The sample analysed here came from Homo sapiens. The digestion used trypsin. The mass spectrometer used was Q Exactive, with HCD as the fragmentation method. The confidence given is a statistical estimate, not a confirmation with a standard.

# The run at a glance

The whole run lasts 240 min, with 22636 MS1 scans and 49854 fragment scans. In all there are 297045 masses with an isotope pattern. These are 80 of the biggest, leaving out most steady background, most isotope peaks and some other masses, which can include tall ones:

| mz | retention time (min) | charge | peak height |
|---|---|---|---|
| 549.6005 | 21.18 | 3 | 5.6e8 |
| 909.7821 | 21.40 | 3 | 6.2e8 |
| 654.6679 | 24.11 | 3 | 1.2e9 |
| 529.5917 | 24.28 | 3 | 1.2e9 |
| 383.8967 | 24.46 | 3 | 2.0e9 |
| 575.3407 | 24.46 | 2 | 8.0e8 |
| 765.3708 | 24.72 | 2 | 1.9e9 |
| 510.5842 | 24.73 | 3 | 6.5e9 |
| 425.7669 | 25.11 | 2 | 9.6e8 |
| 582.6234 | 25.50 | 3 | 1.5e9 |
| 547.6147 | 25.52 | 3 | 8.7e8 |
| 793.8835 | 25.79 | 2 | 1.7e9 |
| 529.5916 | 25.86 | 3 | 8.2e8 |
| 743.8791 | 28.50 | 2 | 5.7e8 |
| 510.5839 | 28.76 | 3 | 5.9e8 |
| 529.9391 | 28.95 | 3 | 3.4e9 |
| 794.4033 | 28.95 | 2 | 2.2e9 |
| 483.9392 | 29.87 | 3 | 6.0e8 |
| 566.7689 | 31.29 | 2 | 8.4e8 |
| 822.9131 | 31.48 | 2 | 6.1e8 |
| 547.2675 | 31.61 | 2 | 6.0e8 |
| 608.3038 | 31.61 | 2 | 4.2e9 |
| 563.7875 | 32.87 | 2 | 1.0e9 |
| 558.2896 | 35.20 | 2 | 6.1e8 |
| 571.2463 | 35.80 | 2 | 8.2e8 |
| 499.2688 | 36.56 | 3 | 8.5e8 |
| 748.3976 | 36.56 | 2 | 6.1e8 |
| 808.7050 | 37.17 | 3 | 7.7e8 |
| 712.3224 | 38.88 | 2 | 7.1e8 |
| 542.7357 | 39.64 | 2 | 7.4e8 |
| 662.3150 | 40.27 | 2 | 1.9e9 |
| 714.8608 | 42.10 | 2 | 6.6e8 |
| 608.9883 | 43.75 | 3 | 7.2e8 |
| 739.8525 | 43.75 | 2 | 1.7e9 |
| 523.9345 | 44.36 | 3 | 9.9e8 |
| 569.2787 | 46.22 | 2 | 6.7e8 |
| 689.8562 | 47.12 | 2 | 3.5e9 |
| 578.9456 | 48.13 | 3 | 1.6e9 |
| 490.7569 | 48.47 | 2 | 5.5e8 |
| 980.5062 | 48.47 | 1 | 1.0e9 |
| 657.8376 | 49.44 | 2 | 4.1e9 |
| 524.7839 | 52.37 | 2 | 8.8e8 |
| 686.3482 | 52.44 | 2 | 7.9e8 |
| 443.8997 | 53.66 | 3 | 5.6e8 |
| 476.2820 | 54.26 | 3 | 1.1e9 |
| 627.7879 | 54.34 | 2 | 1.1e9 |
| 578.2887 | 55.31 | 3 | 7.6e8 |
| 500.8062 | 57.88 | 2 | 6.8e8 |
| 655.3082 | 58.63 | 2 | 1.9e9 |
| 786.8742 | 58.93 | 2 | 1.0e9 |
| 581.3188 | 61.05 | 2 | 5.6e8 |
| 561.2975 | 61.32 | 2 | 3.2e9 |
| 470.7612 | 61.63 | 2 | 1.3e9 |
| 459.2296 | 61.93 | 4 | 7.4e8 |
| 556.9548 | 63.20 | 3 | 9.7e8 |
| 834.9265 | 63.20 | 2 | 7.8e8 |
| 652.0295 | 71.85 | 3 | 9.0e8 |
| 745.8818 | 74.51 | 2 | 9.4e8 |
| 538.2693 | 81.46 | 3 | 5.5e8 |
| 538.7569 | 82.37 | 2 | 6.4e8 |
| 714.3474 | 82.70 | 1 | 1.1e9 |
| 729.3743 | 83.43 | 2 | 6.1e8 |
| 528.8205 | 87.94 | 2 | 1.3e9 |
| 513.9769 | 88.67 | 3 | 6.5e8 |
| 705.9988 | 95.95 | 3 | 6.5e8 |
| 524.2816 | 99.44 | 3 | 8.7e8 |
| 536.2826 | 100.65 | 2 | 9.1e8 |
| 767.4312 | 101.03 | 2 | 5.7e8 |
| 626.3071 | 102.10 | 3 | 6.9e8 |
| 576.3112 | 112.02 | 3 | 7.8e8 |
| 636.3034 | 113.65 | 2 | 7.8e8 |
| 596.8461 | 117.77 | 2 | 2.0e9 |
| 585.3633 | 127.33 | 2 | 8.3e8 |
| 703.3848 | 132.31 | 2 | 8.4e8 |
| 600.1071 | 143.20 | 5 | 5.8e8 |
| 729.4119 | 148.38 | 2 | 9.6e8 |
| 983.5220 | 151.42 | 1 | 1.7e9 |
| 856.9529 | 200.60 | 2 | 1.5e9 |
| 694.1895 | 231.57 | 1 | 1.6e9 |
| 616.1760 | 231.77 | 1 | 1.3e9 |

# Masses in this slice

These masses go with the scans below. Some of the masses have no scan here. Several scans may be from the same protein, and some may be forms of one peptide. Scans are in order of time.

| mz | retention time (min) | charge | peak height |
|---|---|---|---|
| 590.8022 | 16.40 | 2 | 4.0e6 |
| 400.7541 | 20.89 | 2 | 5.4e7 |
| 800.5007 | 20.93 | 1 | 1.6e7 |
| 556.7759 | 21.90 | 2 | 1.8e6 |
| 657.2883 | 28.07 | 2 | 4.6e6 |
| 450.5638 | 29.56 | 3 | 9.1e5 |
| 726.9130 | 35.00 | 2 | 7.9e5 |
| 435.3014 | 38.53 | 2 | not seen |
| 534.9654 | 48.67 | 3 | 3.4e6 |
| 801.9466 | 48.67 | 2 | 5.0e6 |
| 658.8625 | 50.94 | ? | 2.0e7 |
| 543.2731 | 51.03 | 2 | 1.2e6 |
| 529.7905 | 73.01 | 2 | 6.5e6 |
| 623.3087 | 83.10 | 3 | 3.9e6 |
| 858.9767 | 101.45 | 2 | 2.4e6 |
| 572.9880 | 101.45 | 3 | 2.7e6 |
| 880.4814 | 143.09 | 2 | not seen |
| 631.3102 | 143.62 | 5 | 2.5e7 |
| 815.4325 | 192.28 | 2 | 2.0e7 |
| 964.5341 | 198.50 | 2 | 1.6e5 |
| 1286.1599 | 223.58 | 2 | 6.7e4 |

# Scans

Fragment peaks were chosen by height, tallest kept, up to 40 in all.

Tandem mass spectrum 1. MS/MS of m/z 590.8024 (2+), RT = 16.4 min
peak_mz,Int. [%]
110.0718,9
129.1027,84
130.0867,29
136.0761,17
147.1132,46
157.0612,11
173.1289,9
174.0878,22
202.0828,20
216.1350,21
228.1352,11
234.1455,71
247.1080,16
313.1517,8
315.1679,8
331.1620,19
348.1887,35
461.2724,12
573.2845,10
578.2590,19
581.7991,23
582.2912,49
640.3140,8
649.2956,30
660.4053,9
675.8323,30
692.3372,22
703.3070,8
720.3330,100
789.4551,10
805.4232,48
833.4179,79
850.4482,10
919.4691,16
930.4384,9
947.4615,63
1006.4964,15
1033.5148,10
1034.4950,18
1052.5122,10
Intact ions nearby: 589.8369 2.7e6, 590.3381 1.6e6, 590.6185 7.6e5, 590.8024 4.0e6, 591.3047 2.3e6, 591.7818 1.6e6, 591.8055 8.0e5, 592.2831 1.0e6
Peptide call: REYEAALNSK
Conf.: 99%
Source protein: Lamin-B1 (LMNB1, P20700)
Fragment assignments: b6 = 720.33, y1-H2O = 129.10, b7 = 833.42, y2 = 234.15, b8 = 947.46, precursor-NH3^2+ = 582.29, a7 = 805.42, y1 = 147.11, y3 = 348.19, b5 = 649.30, y1-NH3 = 130.09, precursor-H2O^2+ = 581.80, a6 = 692.34, int NS-CO = 174.09, y2-H2O = 216.14, int NS = 202.08, b4 = 578.26, y3-NH3 = 331.16, b9 = 1034.50, imm. Y = 136.08, a8 = 919.47, a9 = 1006.50, y4 = 461.27, int LN = 228.14, b8-NH3 = 930.44, b6-NH3 = 703.31, int LNS = 315.17

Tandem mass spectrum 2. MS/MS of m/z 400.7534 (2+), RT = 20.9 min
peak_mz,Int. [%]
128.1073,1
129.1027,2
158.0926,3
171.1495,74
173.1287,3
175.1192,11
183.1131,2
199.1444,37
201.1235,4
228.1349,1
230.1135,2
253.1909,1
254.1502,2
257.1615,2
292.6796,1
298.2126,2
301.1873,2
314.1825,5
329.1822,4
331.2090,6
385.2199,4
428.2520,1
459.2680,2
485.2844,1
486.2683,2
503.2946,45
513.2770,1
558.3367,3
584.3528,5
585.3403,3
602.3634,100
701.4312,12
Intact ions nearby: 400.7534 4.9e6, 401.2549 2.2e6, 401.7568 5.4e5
Peptide call: VVVTAGVR
Conf.: 99%
Source protein: L-lactate dehydrogenase B chain (LDHB, P07195)
Fragment assignments: y6 = 602.36, a2 = 171.15, y5 = 503.29, b2 = 199.14, y7 = 701.43, y1 = 175.12, y3 = 331.21, y3-NH3 = 314.18, y6-H2O = 584.35, y4-NH3 = 385.22, int VTAG = 329.18, int VT = 201.12, int VT-CO = 173.13, y1-NH3 = 158.09, y6-NH3 = 585.34, y2-NH3 = 257.16, y5-NH3 = 486.27, int VT-H2O = 183.11, int TAG = 230.11, b3 = 298.21, y5-H2O = 485.28, y6-H2O^2+ = 292.68, int AGV = 228.13

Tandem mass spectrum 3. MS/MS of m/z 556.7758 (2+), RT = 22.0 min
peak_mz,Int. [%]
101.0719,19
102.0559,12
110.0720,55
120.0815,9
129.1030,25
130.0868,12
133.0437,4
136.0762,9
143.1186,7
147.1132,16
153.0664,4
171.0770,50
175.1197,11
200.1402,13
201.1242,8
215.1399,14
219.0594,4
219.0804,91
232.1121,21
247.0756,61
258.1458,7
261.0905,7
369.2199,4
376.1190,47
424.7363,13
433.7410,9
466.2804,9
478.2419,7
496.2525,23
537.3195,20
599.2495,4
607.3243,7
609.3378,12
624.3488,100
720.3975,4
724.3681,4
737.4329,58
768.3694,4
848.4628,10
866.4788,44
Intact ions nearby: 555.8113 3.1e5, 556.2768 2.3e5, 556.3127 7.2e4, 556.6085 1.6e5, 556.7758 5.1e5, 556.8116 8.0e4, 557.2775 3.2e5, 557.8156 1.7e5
Peptide call: DMEISAYRK
Conf.: 99%
Source protein: Lamin-B1 (LMNB1, P20700)
Fragment assignments: y5 = 624.35, a2 = 219.08, b2 = 247.08, y6 = 737.43, b3 = 376.12, y7 = 866.48, y1-H2O = 129.10, y4 = 537.32, y1 = 147.11, y7-H2O^2+ = 424.74, y1-NH3 = 130.09, imm. E = 102.06, y7-H2O = 848.46, y3 = 466.28, y7^2+ = 433.74, imm. Y = 136.08, int IS = 201.12, int SAYR = 478.24, y5-NH3 = 607.32, int ME = 261.09, y6^2+ = 369.22

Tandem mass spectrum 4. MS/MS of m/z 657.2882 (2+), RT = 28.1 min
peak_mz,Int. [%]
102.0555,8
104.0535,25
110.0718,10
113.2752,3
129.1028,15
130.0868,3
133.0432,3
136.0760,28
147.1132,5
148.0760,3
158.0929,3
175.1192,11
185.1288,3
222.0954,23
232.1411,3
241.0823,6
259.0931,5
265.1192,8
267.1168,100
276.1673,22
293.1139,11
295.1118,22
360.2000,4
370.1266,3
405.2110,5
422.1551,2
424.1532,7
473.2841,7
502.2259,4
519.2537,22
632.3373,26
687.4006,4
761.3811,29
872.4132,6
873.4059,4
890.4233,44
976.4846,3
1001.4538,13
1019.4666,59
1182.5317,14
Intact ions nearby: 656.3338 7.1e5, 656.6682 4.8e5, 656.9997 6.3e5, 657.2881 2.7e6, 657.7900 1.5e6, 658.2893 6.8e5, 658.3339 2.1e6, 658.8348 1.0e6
Peptide call: MYEEEINETR
Conf.: 99%
Source protein: Lamin-B1 (LMNB1, P20700)
Fragment assignments: a2 = 267.12, y8 = 1019.47, y7 = 890.42, y6 = 761.38, imm. Y = 136.08, y5 = 632.34, imm. M = 104.05, y4 = 519.25, y2 = 276.17, b2 = 295.11, y9 = 1182.53, y8-H2O = 1001.45, int YE = 293.11, y1 = 175.12, imm. E = 102.06, int YE-CO = 265.12, b3 = 424.15, int EE-H2O = 241.08, y7-H2O = 872.41, int EE = 259.09, y3 = 405.21, y4-NH3 = 502.23, y1-NH3 = 158.09, int YEE = 422.16

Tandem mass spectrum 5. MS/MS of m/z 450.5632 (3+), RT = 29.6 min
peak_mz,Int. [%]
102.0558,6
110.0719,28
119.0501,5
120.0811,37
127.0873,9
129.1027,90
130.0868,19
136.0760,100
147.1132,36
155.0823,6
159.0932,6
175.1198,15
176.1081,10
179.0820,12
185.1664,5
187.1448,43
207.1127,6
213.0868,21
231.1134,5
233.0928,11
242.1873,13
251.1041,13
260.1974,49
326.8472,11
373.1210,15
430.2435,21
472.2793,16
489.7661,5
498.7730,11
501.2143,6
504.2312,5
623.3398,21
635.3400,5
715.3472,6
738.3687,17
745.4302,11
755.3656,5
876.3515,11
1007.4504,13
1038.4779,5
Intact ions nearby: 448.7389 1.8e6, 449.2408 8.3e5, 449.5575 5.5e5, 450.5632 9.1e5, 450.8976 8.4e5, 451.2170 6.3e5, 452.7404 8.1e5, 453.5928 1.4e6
Peptide call: TLKPC[+57.0215]DYPDIK
Conf.: 99%
Source protein: Complement factor H (CFH, P08603)
Fragment assignments: imm. Y = 136.08, y1-H2O = 129.10, y2 = 260.20, a2 = 187.14, y1 = 147.11, y1-NH3 = 130.09, y4 = 472.28, int PC[+57.0215]D = 373.12, y2-H2O = 242.19, y8 = 1007.45, int KPC[+57.0215]D = 501.21, b6 = 715.35, y8^2+ = 504.23, y5 = 635.34

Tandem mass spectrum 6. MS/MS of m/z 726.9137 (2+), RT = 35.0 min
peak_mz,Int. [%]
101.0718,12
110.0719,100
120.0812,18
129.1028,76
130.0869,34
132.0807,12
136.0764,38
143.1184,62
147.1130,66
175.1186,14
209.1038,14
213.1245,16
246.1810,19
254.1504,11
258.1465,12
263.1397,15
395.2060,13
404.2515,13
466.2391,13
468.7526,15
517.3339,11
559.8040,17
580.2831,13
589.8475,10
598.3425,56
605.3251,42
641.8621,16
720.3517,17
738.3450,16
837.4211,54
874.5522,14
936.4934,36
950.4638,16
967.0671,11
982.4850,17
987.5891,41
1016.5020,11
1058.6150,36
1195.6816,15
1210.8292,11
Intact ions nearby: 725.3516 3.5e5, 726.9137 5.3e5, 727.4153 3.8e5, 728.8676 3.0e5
Peptide call: [+57.0215]-LSHANSAVVLSAVK
Conf.: 80%
Source protein: AP-2 complex subunit beta (AP2B1, P63010) (or a close relative), if the peptide is right
Fragment assignments: imm. H = 110.07, y1-H2O = 129.10, y1 = 147.11, a1 = 143.12, y12^2+ = 598.34, b8 = 837.42, y10 = 987.59, b9 = 936.49, y11 = 1058.62, y1-NH3 = 130.09, y2 = 246.18, b7-H2O = 720.35, b11-H2O^2+ = 559.80, y13^2+ = 641.86, b7 = 738.35, y12 = 1195.68, b9^2+ = 468.75, int HA = 209.10, b5 = 580.28, b4 = 466.24, y4 = 404.25, b3 = 395.21, b2 = 258.15, y5 = 517.33

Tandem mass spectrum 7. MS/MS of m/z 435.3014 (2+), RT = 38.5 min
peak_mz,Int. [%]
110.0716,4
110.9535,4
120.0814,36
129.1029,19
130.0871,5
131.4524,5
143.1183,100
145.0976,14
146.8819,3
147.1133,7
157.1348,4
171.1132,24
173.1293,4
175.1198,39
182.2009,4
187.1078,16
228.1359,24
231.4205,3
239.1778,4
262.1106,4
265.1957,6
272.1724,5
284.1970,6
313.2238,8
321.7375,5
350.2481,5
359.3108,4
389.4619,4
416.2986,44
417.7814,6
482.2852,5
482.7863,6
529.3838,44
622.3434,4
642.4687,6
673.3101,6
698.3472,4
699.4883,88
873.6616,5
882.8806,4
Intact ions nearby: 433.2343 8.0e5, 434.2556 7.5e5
Peptide call: GLGLILRK
Conf.: 98%
Source protein: Protocadherin alpha-4 (PCDHA4, Q9UN74)
Fragment assignments: a2 = 143.12, y6 = 699.49, y4 = 529.38, y3 = 416.30, b3 = 228.14, b2 = 171.11, y1-H2O = 129.10, y5-NH3^2+ = 313.22, y1 = 147.11, y5 = 642.47, y4^2+ = 265.20, int LGL = 284.20, y1-NH3 = 130.09, y6^2+ = 350.25, y5^2+ = 321.74

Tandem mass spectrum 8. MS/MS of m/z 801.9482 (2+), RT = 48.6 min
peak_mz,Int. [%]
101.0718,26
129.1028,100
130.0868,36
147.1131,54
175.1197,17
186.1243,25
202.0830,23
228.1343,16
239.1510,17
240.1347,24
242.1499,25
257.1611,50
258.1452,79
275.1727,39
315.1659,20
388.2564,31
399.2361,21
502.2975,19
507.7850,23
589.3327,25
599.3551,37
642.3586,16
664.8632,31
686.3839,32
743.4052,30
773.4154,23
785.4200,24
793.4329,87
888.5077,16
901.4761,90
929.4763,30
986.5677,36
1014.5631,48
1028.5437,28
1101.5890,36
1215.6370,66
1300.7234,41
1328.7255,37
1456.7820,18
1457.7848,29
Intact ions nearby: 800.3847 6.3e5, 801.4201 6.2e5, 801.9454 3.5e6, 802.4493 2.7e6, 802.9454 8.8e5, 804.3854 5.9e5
Peptide call: RIESLSSQLSNLQK
Conf.: 99%
Source protein: Lamin-B1 (LMNB1, P20700)
Fragment assignments: y1-H2O = 129.10, b8 = 901.48, precursor-NH3^2+ = 793.43, y2-NH3 = 258.15, b11 = 1215.64, y1 = 147.11, y2-H2O = 257.16, b9 = 1014.56, a12 = 1300.72, y2 = 275.17, b12 = 1328.73, b5 = 599.36, a9 = 986.57, y1-NH3 = 130.09, b10 = 1101.59, b6 = 686.38, b12^2+ = 664.86, y3 = 388.26, b13 M+1 = 1457.78, imm. Q = 101.07, y5 = 589.33, int QL = 242.15, b9^2+ = 507.79, b7 = 773.42, int SN = 202.08, b3 = 399.24, int LSN = 315.17, y4 = 502.30, b13 = 1456.78, int NL = 228.13

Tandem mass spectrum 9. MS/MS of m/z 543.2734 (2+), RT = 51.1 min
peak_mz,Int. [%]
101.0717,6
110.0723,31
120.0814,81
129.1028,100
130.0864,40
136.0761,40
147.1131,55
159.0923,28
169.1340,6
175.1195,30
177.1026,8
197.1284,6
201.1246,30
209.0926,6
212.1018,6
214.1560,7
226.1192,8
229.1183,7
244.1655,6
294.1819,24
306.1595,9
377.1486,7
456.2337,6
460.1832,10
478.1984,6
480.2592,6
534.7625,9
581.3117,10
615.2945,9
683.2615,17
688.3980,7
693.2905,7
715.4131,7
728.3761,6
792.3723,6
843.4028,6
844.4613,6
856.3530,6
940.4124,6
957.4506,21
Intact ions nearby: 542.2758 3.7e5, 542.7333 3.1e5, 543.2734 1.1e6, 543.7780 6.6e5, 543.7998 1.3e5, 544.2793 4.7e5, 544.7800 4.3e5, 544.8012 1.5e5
Peptide call: KNDFTWFK
Conf.: 99%
Source protein: Complement factor H (CFH, P08603)
Fragment assignments: y1-H2O = 129.10, imm. F = 120.08, y1 = 147.11, y1-NH3 = 130.09, imm. W = 159.09, y2 = 294.18, y7 = 957.45, y4 = 581.31, precursor-NH3^2+ = 534.76, b2-NH3 = 226.12, int NDF = 377.15, y7-NH3 = 940.41, y3 = 480.26, y5 = 728.38, y6 = 843.40, b6 = 792.37

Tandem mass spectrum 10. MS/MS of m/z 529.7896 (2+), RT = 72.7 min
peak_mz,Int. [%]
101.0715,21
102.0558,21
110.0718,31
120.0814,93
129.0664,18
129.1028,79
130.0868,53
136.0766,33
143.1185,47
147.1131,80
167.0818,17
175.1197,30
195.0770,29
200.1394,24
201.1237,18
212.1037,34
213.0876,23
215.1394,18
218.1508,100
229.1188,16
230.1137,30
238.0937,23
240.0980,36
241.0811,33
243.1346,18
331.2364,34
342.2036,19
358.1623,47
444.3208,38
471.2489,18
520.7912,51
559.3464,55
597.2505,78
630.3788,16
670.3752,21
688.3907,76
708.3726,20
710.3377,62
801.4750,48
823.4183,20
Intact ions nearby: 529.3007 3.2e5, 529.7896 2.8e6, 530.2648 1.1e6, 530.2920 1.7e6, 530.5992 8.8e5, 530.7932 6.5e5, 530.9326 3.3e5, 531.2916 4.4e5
Peptide call: QELEDLLAK
Conf.: 99%
Source protein: Lamin-B1 (LMNB1, P20700)
Fragment assignments: y2 = 218.15, y1 = 147.11, y1-H2O = 129.10, b5-H2O = 597.25, y6 = 688.39, b6-H2O = 710.34, y5 = 559.35, y1-NH3 = 130.09, precursor-H2O^2+ = 520.79, y7 = 801.48, int LED = 358.16, y4 = 444.32, b2-H2O = 240.10, y3 = 331.24, b2-NH3 = 241.08, a2 = 230.11, y2-H2O = 200.14, y6-H2O = 670.38, imm. E = 102.06, a1 = 101.07, b7-H2O = 823.42, int DLL = 342.20, int EL = 243.13, int EL-CO = 215.14, y2-NH3 = 201.12, int LEDL = 471.25, int DL = 229.12

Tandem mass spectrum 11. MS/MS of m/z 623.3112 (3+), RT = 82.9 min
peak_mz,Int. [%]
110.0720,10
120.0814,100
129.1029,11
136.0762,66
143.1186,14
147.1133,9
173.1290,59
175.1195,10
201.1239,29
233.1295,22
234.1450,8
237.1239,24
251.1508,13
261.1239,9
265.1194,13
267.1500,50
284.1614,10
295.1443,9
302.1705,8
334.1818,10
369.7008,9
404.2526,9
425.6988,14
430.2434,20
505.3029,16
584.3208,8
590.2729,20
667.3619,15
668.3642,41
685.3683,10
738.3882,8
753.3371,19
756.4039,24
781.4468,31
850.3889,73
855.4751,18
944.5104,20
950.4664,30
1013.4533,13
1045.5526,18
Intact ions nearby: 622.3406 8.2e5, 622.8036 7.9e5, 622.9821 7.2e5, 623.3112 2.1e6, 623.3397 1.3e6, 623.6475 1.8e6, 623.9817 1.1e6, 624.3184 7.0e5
Peptide call: HLYGITAVYPYC[+57.0215]PTGR
Conf.: 99%
Source protein: Nidogen-2 (NID2, Q14112)
Fragment assignments: y7 = 850.39, imm. Y = 136.08, b7 = 756.40, y4 = 430.24, y5 = 590.27, y6 = 753.34, b8 = 855.48, b6-H2O = 667.36, y7^2+ = 425.70, y8 = 1013.45, b2 = 251.15, b6-H2O^2+ = 334.18, b6 = 685.37, y1 = 175.12, imm. H = 110.07, b7-H2O^2+ = 369.70, b5 = 584.32, b7-H2O = 738.39

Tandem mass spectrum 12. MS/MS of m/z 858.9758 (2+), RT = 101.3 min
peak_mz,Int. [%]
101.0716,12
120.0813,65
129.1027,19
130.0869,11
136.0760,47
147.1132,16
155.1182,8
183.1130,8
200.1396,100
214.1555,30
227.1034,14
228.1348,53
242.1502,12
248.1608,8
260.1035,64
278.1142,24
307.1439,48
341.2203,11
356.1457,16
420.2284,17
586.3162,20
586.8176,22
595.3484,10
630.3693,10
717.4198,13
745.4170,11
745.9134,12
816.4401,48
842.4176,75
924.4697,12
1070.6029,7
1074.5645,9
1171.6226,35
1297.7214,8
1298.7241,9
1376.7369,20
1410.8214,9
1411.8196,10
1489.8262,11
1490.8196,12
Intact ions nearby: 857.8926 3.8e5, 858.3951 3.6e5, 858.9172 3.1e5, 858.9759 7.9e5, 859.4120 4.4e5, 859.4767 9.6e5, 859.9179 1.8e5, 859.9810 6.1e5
Peptide call: NILGGTVFREPIIC[+57.0215]K
Conf.: 90%
Source protein: Isocitrate dehydrogenase [NADP], mitochondrial (IDH2, P48735)
Fragment assignments: a2 = 200.14, imm. F = 120.08, b2 = 228.13, y2 = 307.14, y12 = 1376.74, y1-H2O = 129.10, y3 = 420.23, y1 = 147.11, int EP = 227.10, y13 M+1 = 1490.82, y13^2+ M+1 = 745.91, b3 = 341.22, y1-NH3 = 130.09, y13 = 1489.83, y13^2+ = 745.42, y5 = 630.37, b13 M+1 = 1411.82, b12 M+1 = 1298.72, b13 = 1410.82, b12 = 1297.72

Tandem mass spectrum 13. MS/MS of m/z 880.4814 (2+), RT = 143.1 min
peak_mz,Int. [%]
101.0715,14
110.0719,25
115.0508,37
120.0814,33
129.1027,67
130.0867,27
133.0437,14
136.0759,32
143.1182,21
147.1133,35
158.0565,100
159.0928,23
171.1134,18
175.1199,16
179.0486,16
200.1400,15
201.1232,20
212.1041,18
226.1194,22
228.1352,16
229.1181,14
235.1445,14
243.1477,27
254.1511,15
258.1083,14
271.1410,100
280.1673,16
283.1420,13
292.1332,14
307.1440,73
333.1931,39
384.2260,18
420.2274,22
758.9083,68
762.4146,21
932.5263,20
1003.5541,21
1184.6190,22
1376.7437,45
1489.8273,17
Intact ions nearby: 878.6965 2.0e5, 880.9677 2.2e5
Peptide call: [+43.0058]-NILGGTVFREPIIC[+57.0215]K
Conf.: 40%
Source protein: Isocitrate dehydrogenase [NADP], mitochondrial (IDH2, P48735), if the peptide is right
Fragment assignments: b2 = 271.14, b1 = 158.06, y2 = 307.14, y1-H2O = 129.10, y12 = 1376.74, int GG = 115.05, y1 = 147.11, imm. F = 120.08, y1-NH3 = 130.09, a2 = 243.15, y3 = 420.23, int LG-CO = 143.12, int TV = 201.12, b3 = 384.23, int LG = 171.11, y13 = 1489.83, int LGG = 228.14, imm. C(cam) = 133.04

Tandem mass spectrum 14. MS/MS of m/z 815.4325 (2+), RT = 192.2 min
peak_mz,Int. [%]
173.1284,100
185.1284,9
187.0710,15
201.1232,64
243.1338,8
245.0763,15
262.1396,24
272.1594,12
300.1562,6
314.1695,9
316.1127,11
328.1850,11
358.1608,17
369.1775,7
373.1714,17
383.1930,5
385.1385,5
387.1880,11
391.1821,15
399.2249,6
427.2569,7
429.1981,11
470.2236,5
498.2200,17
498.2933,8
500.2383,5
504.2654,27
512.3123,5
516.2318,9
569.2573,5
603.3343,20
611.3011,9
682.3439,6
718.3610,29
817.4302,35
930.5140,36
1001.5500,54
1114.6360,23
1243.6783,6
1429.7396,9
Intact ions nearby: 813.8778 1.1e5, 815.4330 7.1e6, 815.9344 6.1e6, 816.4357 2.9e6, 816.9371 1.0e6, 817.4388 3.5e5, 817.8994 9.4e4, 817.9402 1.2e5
Peptide call: SLADELALVDVLEDK
Conf.: 99%
Source protein: L-lactate dehydrogenase B chain (LDHB, P07195)
Fragment assignments: a2 = 173.13, b2 = 201.12, y9 = 1001.55, y8 = 930.51, y7 = 817.43, y6 = 718.36, y4 = 504.27, y2 = 262.14, y10 = 1114.64, y5 = 603.33, b5-H2O = 498.22, y3-H2O = 373.17, int DEL = 358.16, int AD = 187.07, int DE = 245.08, y3 = 391.18, b3 = 272.16, int LVD = 328.19, b4 = 387.19, int LADE = 429.20, int ADE = 316.11, int LA = 185.13, b6-H2O = 611.30, int ELA = 314.17, b5 = 516.23, y13 = 1429.74, int EL = 243.13, b4-H2O = 369.18, int ELAL = 427.26, int ALVD = 399.22, int LAD = 300.16, y11 = 1243.68, b7-H2O = 682.34

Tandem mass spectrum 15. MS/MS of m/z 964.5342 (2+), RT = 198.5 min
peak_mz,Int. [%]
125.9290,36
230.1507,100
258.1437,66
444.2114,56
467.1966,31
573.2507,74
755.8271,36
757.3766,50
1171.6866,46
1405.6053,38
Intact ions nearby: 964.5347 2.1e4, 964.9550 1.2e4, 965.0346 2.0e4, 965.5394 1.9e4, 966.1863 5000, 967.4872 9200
Peptide call: [+57.0215]-SLADELALVDVLEDKLK
Conf.: 35%
Source protein: L-lactate dehydrogenase B chain (LDHB, P07195), if the peptide is right
Fragment assignments: a2 = 230.15, b5 = 573.25, b2 = 258.14, b4 = 444.21, b7 = 757.38, y10 = 1171.69

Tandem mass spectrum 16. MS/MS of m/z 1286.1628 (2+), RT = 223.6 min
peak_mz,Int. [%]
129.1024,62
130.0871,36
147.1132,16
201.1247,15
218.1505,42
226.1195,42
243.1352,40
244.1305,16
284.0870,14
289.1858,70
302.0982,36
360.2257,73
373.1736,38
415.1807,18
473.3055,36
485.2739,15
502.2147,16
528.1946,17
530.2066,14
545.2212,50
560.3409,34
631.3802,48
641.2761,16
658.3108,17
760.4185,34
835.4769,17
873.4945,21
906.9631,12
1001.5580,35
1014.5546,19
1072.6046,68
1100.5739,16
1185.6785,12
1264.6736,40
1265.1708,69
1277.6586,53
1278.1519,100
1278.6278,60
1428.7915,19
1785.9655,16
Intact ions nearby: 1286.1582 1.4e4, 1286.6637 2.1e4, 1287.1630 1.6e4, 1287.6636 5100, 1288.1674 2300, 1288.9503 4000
Peptide call: [+43.0058]-SLEGDLEDLKDQIAQLEASLAAAK
Conf.: 90%
Source protein: Lamin-B1 (LMNB1, P20700)
Fragment assignments: precursor-NH3^2+ M+1 = 1278.15, y4 = 360.23, y3 = 289.19, y11 = 1072.60, y1-H2O = 129.10, precursor-NH3^2+ = 1277.66, b5 = 545.22, y7 = 631.38, y2 = 218.15, b2-H2O = 226.12, int LE = 243.14, b3 = 373.17, y1-NH3 = 130.09, int EGD = 302.10, y5 = 473.31, y10 = 1001.56, y6 = 560.34, y8 = 760.42, y9 = 873.49, y14 = 1428.79, int LEGD = 415.18, y16^2+ = 835.48, b6 = 658.31, y1 = 147.11, b2 = 244.13, y2-NH3 = 201.12, int LKDQ = 485.27, int EGD-H2O = 284.09, y12 = 1185.68

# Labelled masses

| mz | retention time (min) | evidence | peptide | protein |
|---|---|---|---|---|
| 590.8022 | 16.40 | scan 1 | REYEAALNSK | LMNB1 |
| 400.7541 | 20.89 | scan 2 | VVVTAGVR | LDHB |
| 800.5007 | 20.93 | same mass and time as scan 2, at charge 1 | VVVTAGVR | LDHB |
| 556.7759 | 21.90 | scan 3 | DMEISAYRK | LMNB1 |
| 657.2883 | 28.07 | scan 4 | MYEEEINETR | LMNB1 |
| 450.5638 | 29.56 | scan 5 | TLKPC[+57.0215]DYPDIK | CFH |
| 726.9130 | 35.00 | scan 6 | [+57.0215]-LSHANSAVVLSAVK (uncertain) | AP2B1 (or a close relative), if the peptide is right |
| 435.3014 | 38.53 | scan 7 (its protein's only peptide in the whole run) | GLGLILRK | PCDHA4 (rests on one peptide) |
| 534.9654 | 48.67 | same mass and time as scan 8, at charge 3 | RIESLSSQLSNLQK | LMNB1 |
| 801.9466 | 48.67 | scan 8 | RIESLSSQLSNLQK | LMNB1 |
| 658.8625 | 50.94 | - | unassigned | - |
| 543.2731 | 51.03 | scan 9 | KNDFTWFK | CFH |
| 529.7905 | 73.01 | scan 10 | QELEDLLAK | LMNB1 |
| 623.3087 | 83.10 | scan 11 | HLYGITAVYPYC[+57.0215]PTGR | NID2 |
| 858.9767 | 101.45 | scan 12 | NILGGTVFREPIIC[+57.0215]K | IDH2 |
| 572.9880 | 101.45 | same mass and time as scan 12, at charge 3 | NILGGTVFREPIIC[+57.0215]K | IDH2 |
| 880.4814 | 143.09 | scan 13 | [+43.0058]-NILGGTVFREPIIC[+57.0215]K (only a guess) | IDH2, if the peptide is right |
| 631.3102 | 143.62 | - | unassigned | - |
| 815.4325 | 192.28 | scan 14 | SLADELALVDVLEDK | LDHB |
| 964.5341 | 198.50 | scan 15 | [+57.0215]-SLADELALVDVLEDKLK (only a guess) | LDHB, if the peptide is right |
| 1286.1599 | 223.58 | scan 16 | [+43.0058]-SLEGDLEDLKDQIAQLEASLAAAK | LMNB1 |

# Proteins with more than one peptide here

- Scans 1, 3, 4, 8, 10 and 16: 6 peptides of Lamin-B1 (LMNB1, P20700). These scans cover residues 136-145, 158-181, 211-220, 299-312, 322-330 and 371-379 of its 586 residues.
- Scans 2 and 14: 2 peptides of L-lactate dehydrogenase B chain (LDHB, P07195). These scans cover residues 44-58 and 93-100 of its 334 residues. Scan 15 may belong here too.
- Scans 5 and 9: 2 peptides of Complement factor H (CFH, P08603). These scans cover residues 321-331 and 520-527 of its 1231 residues.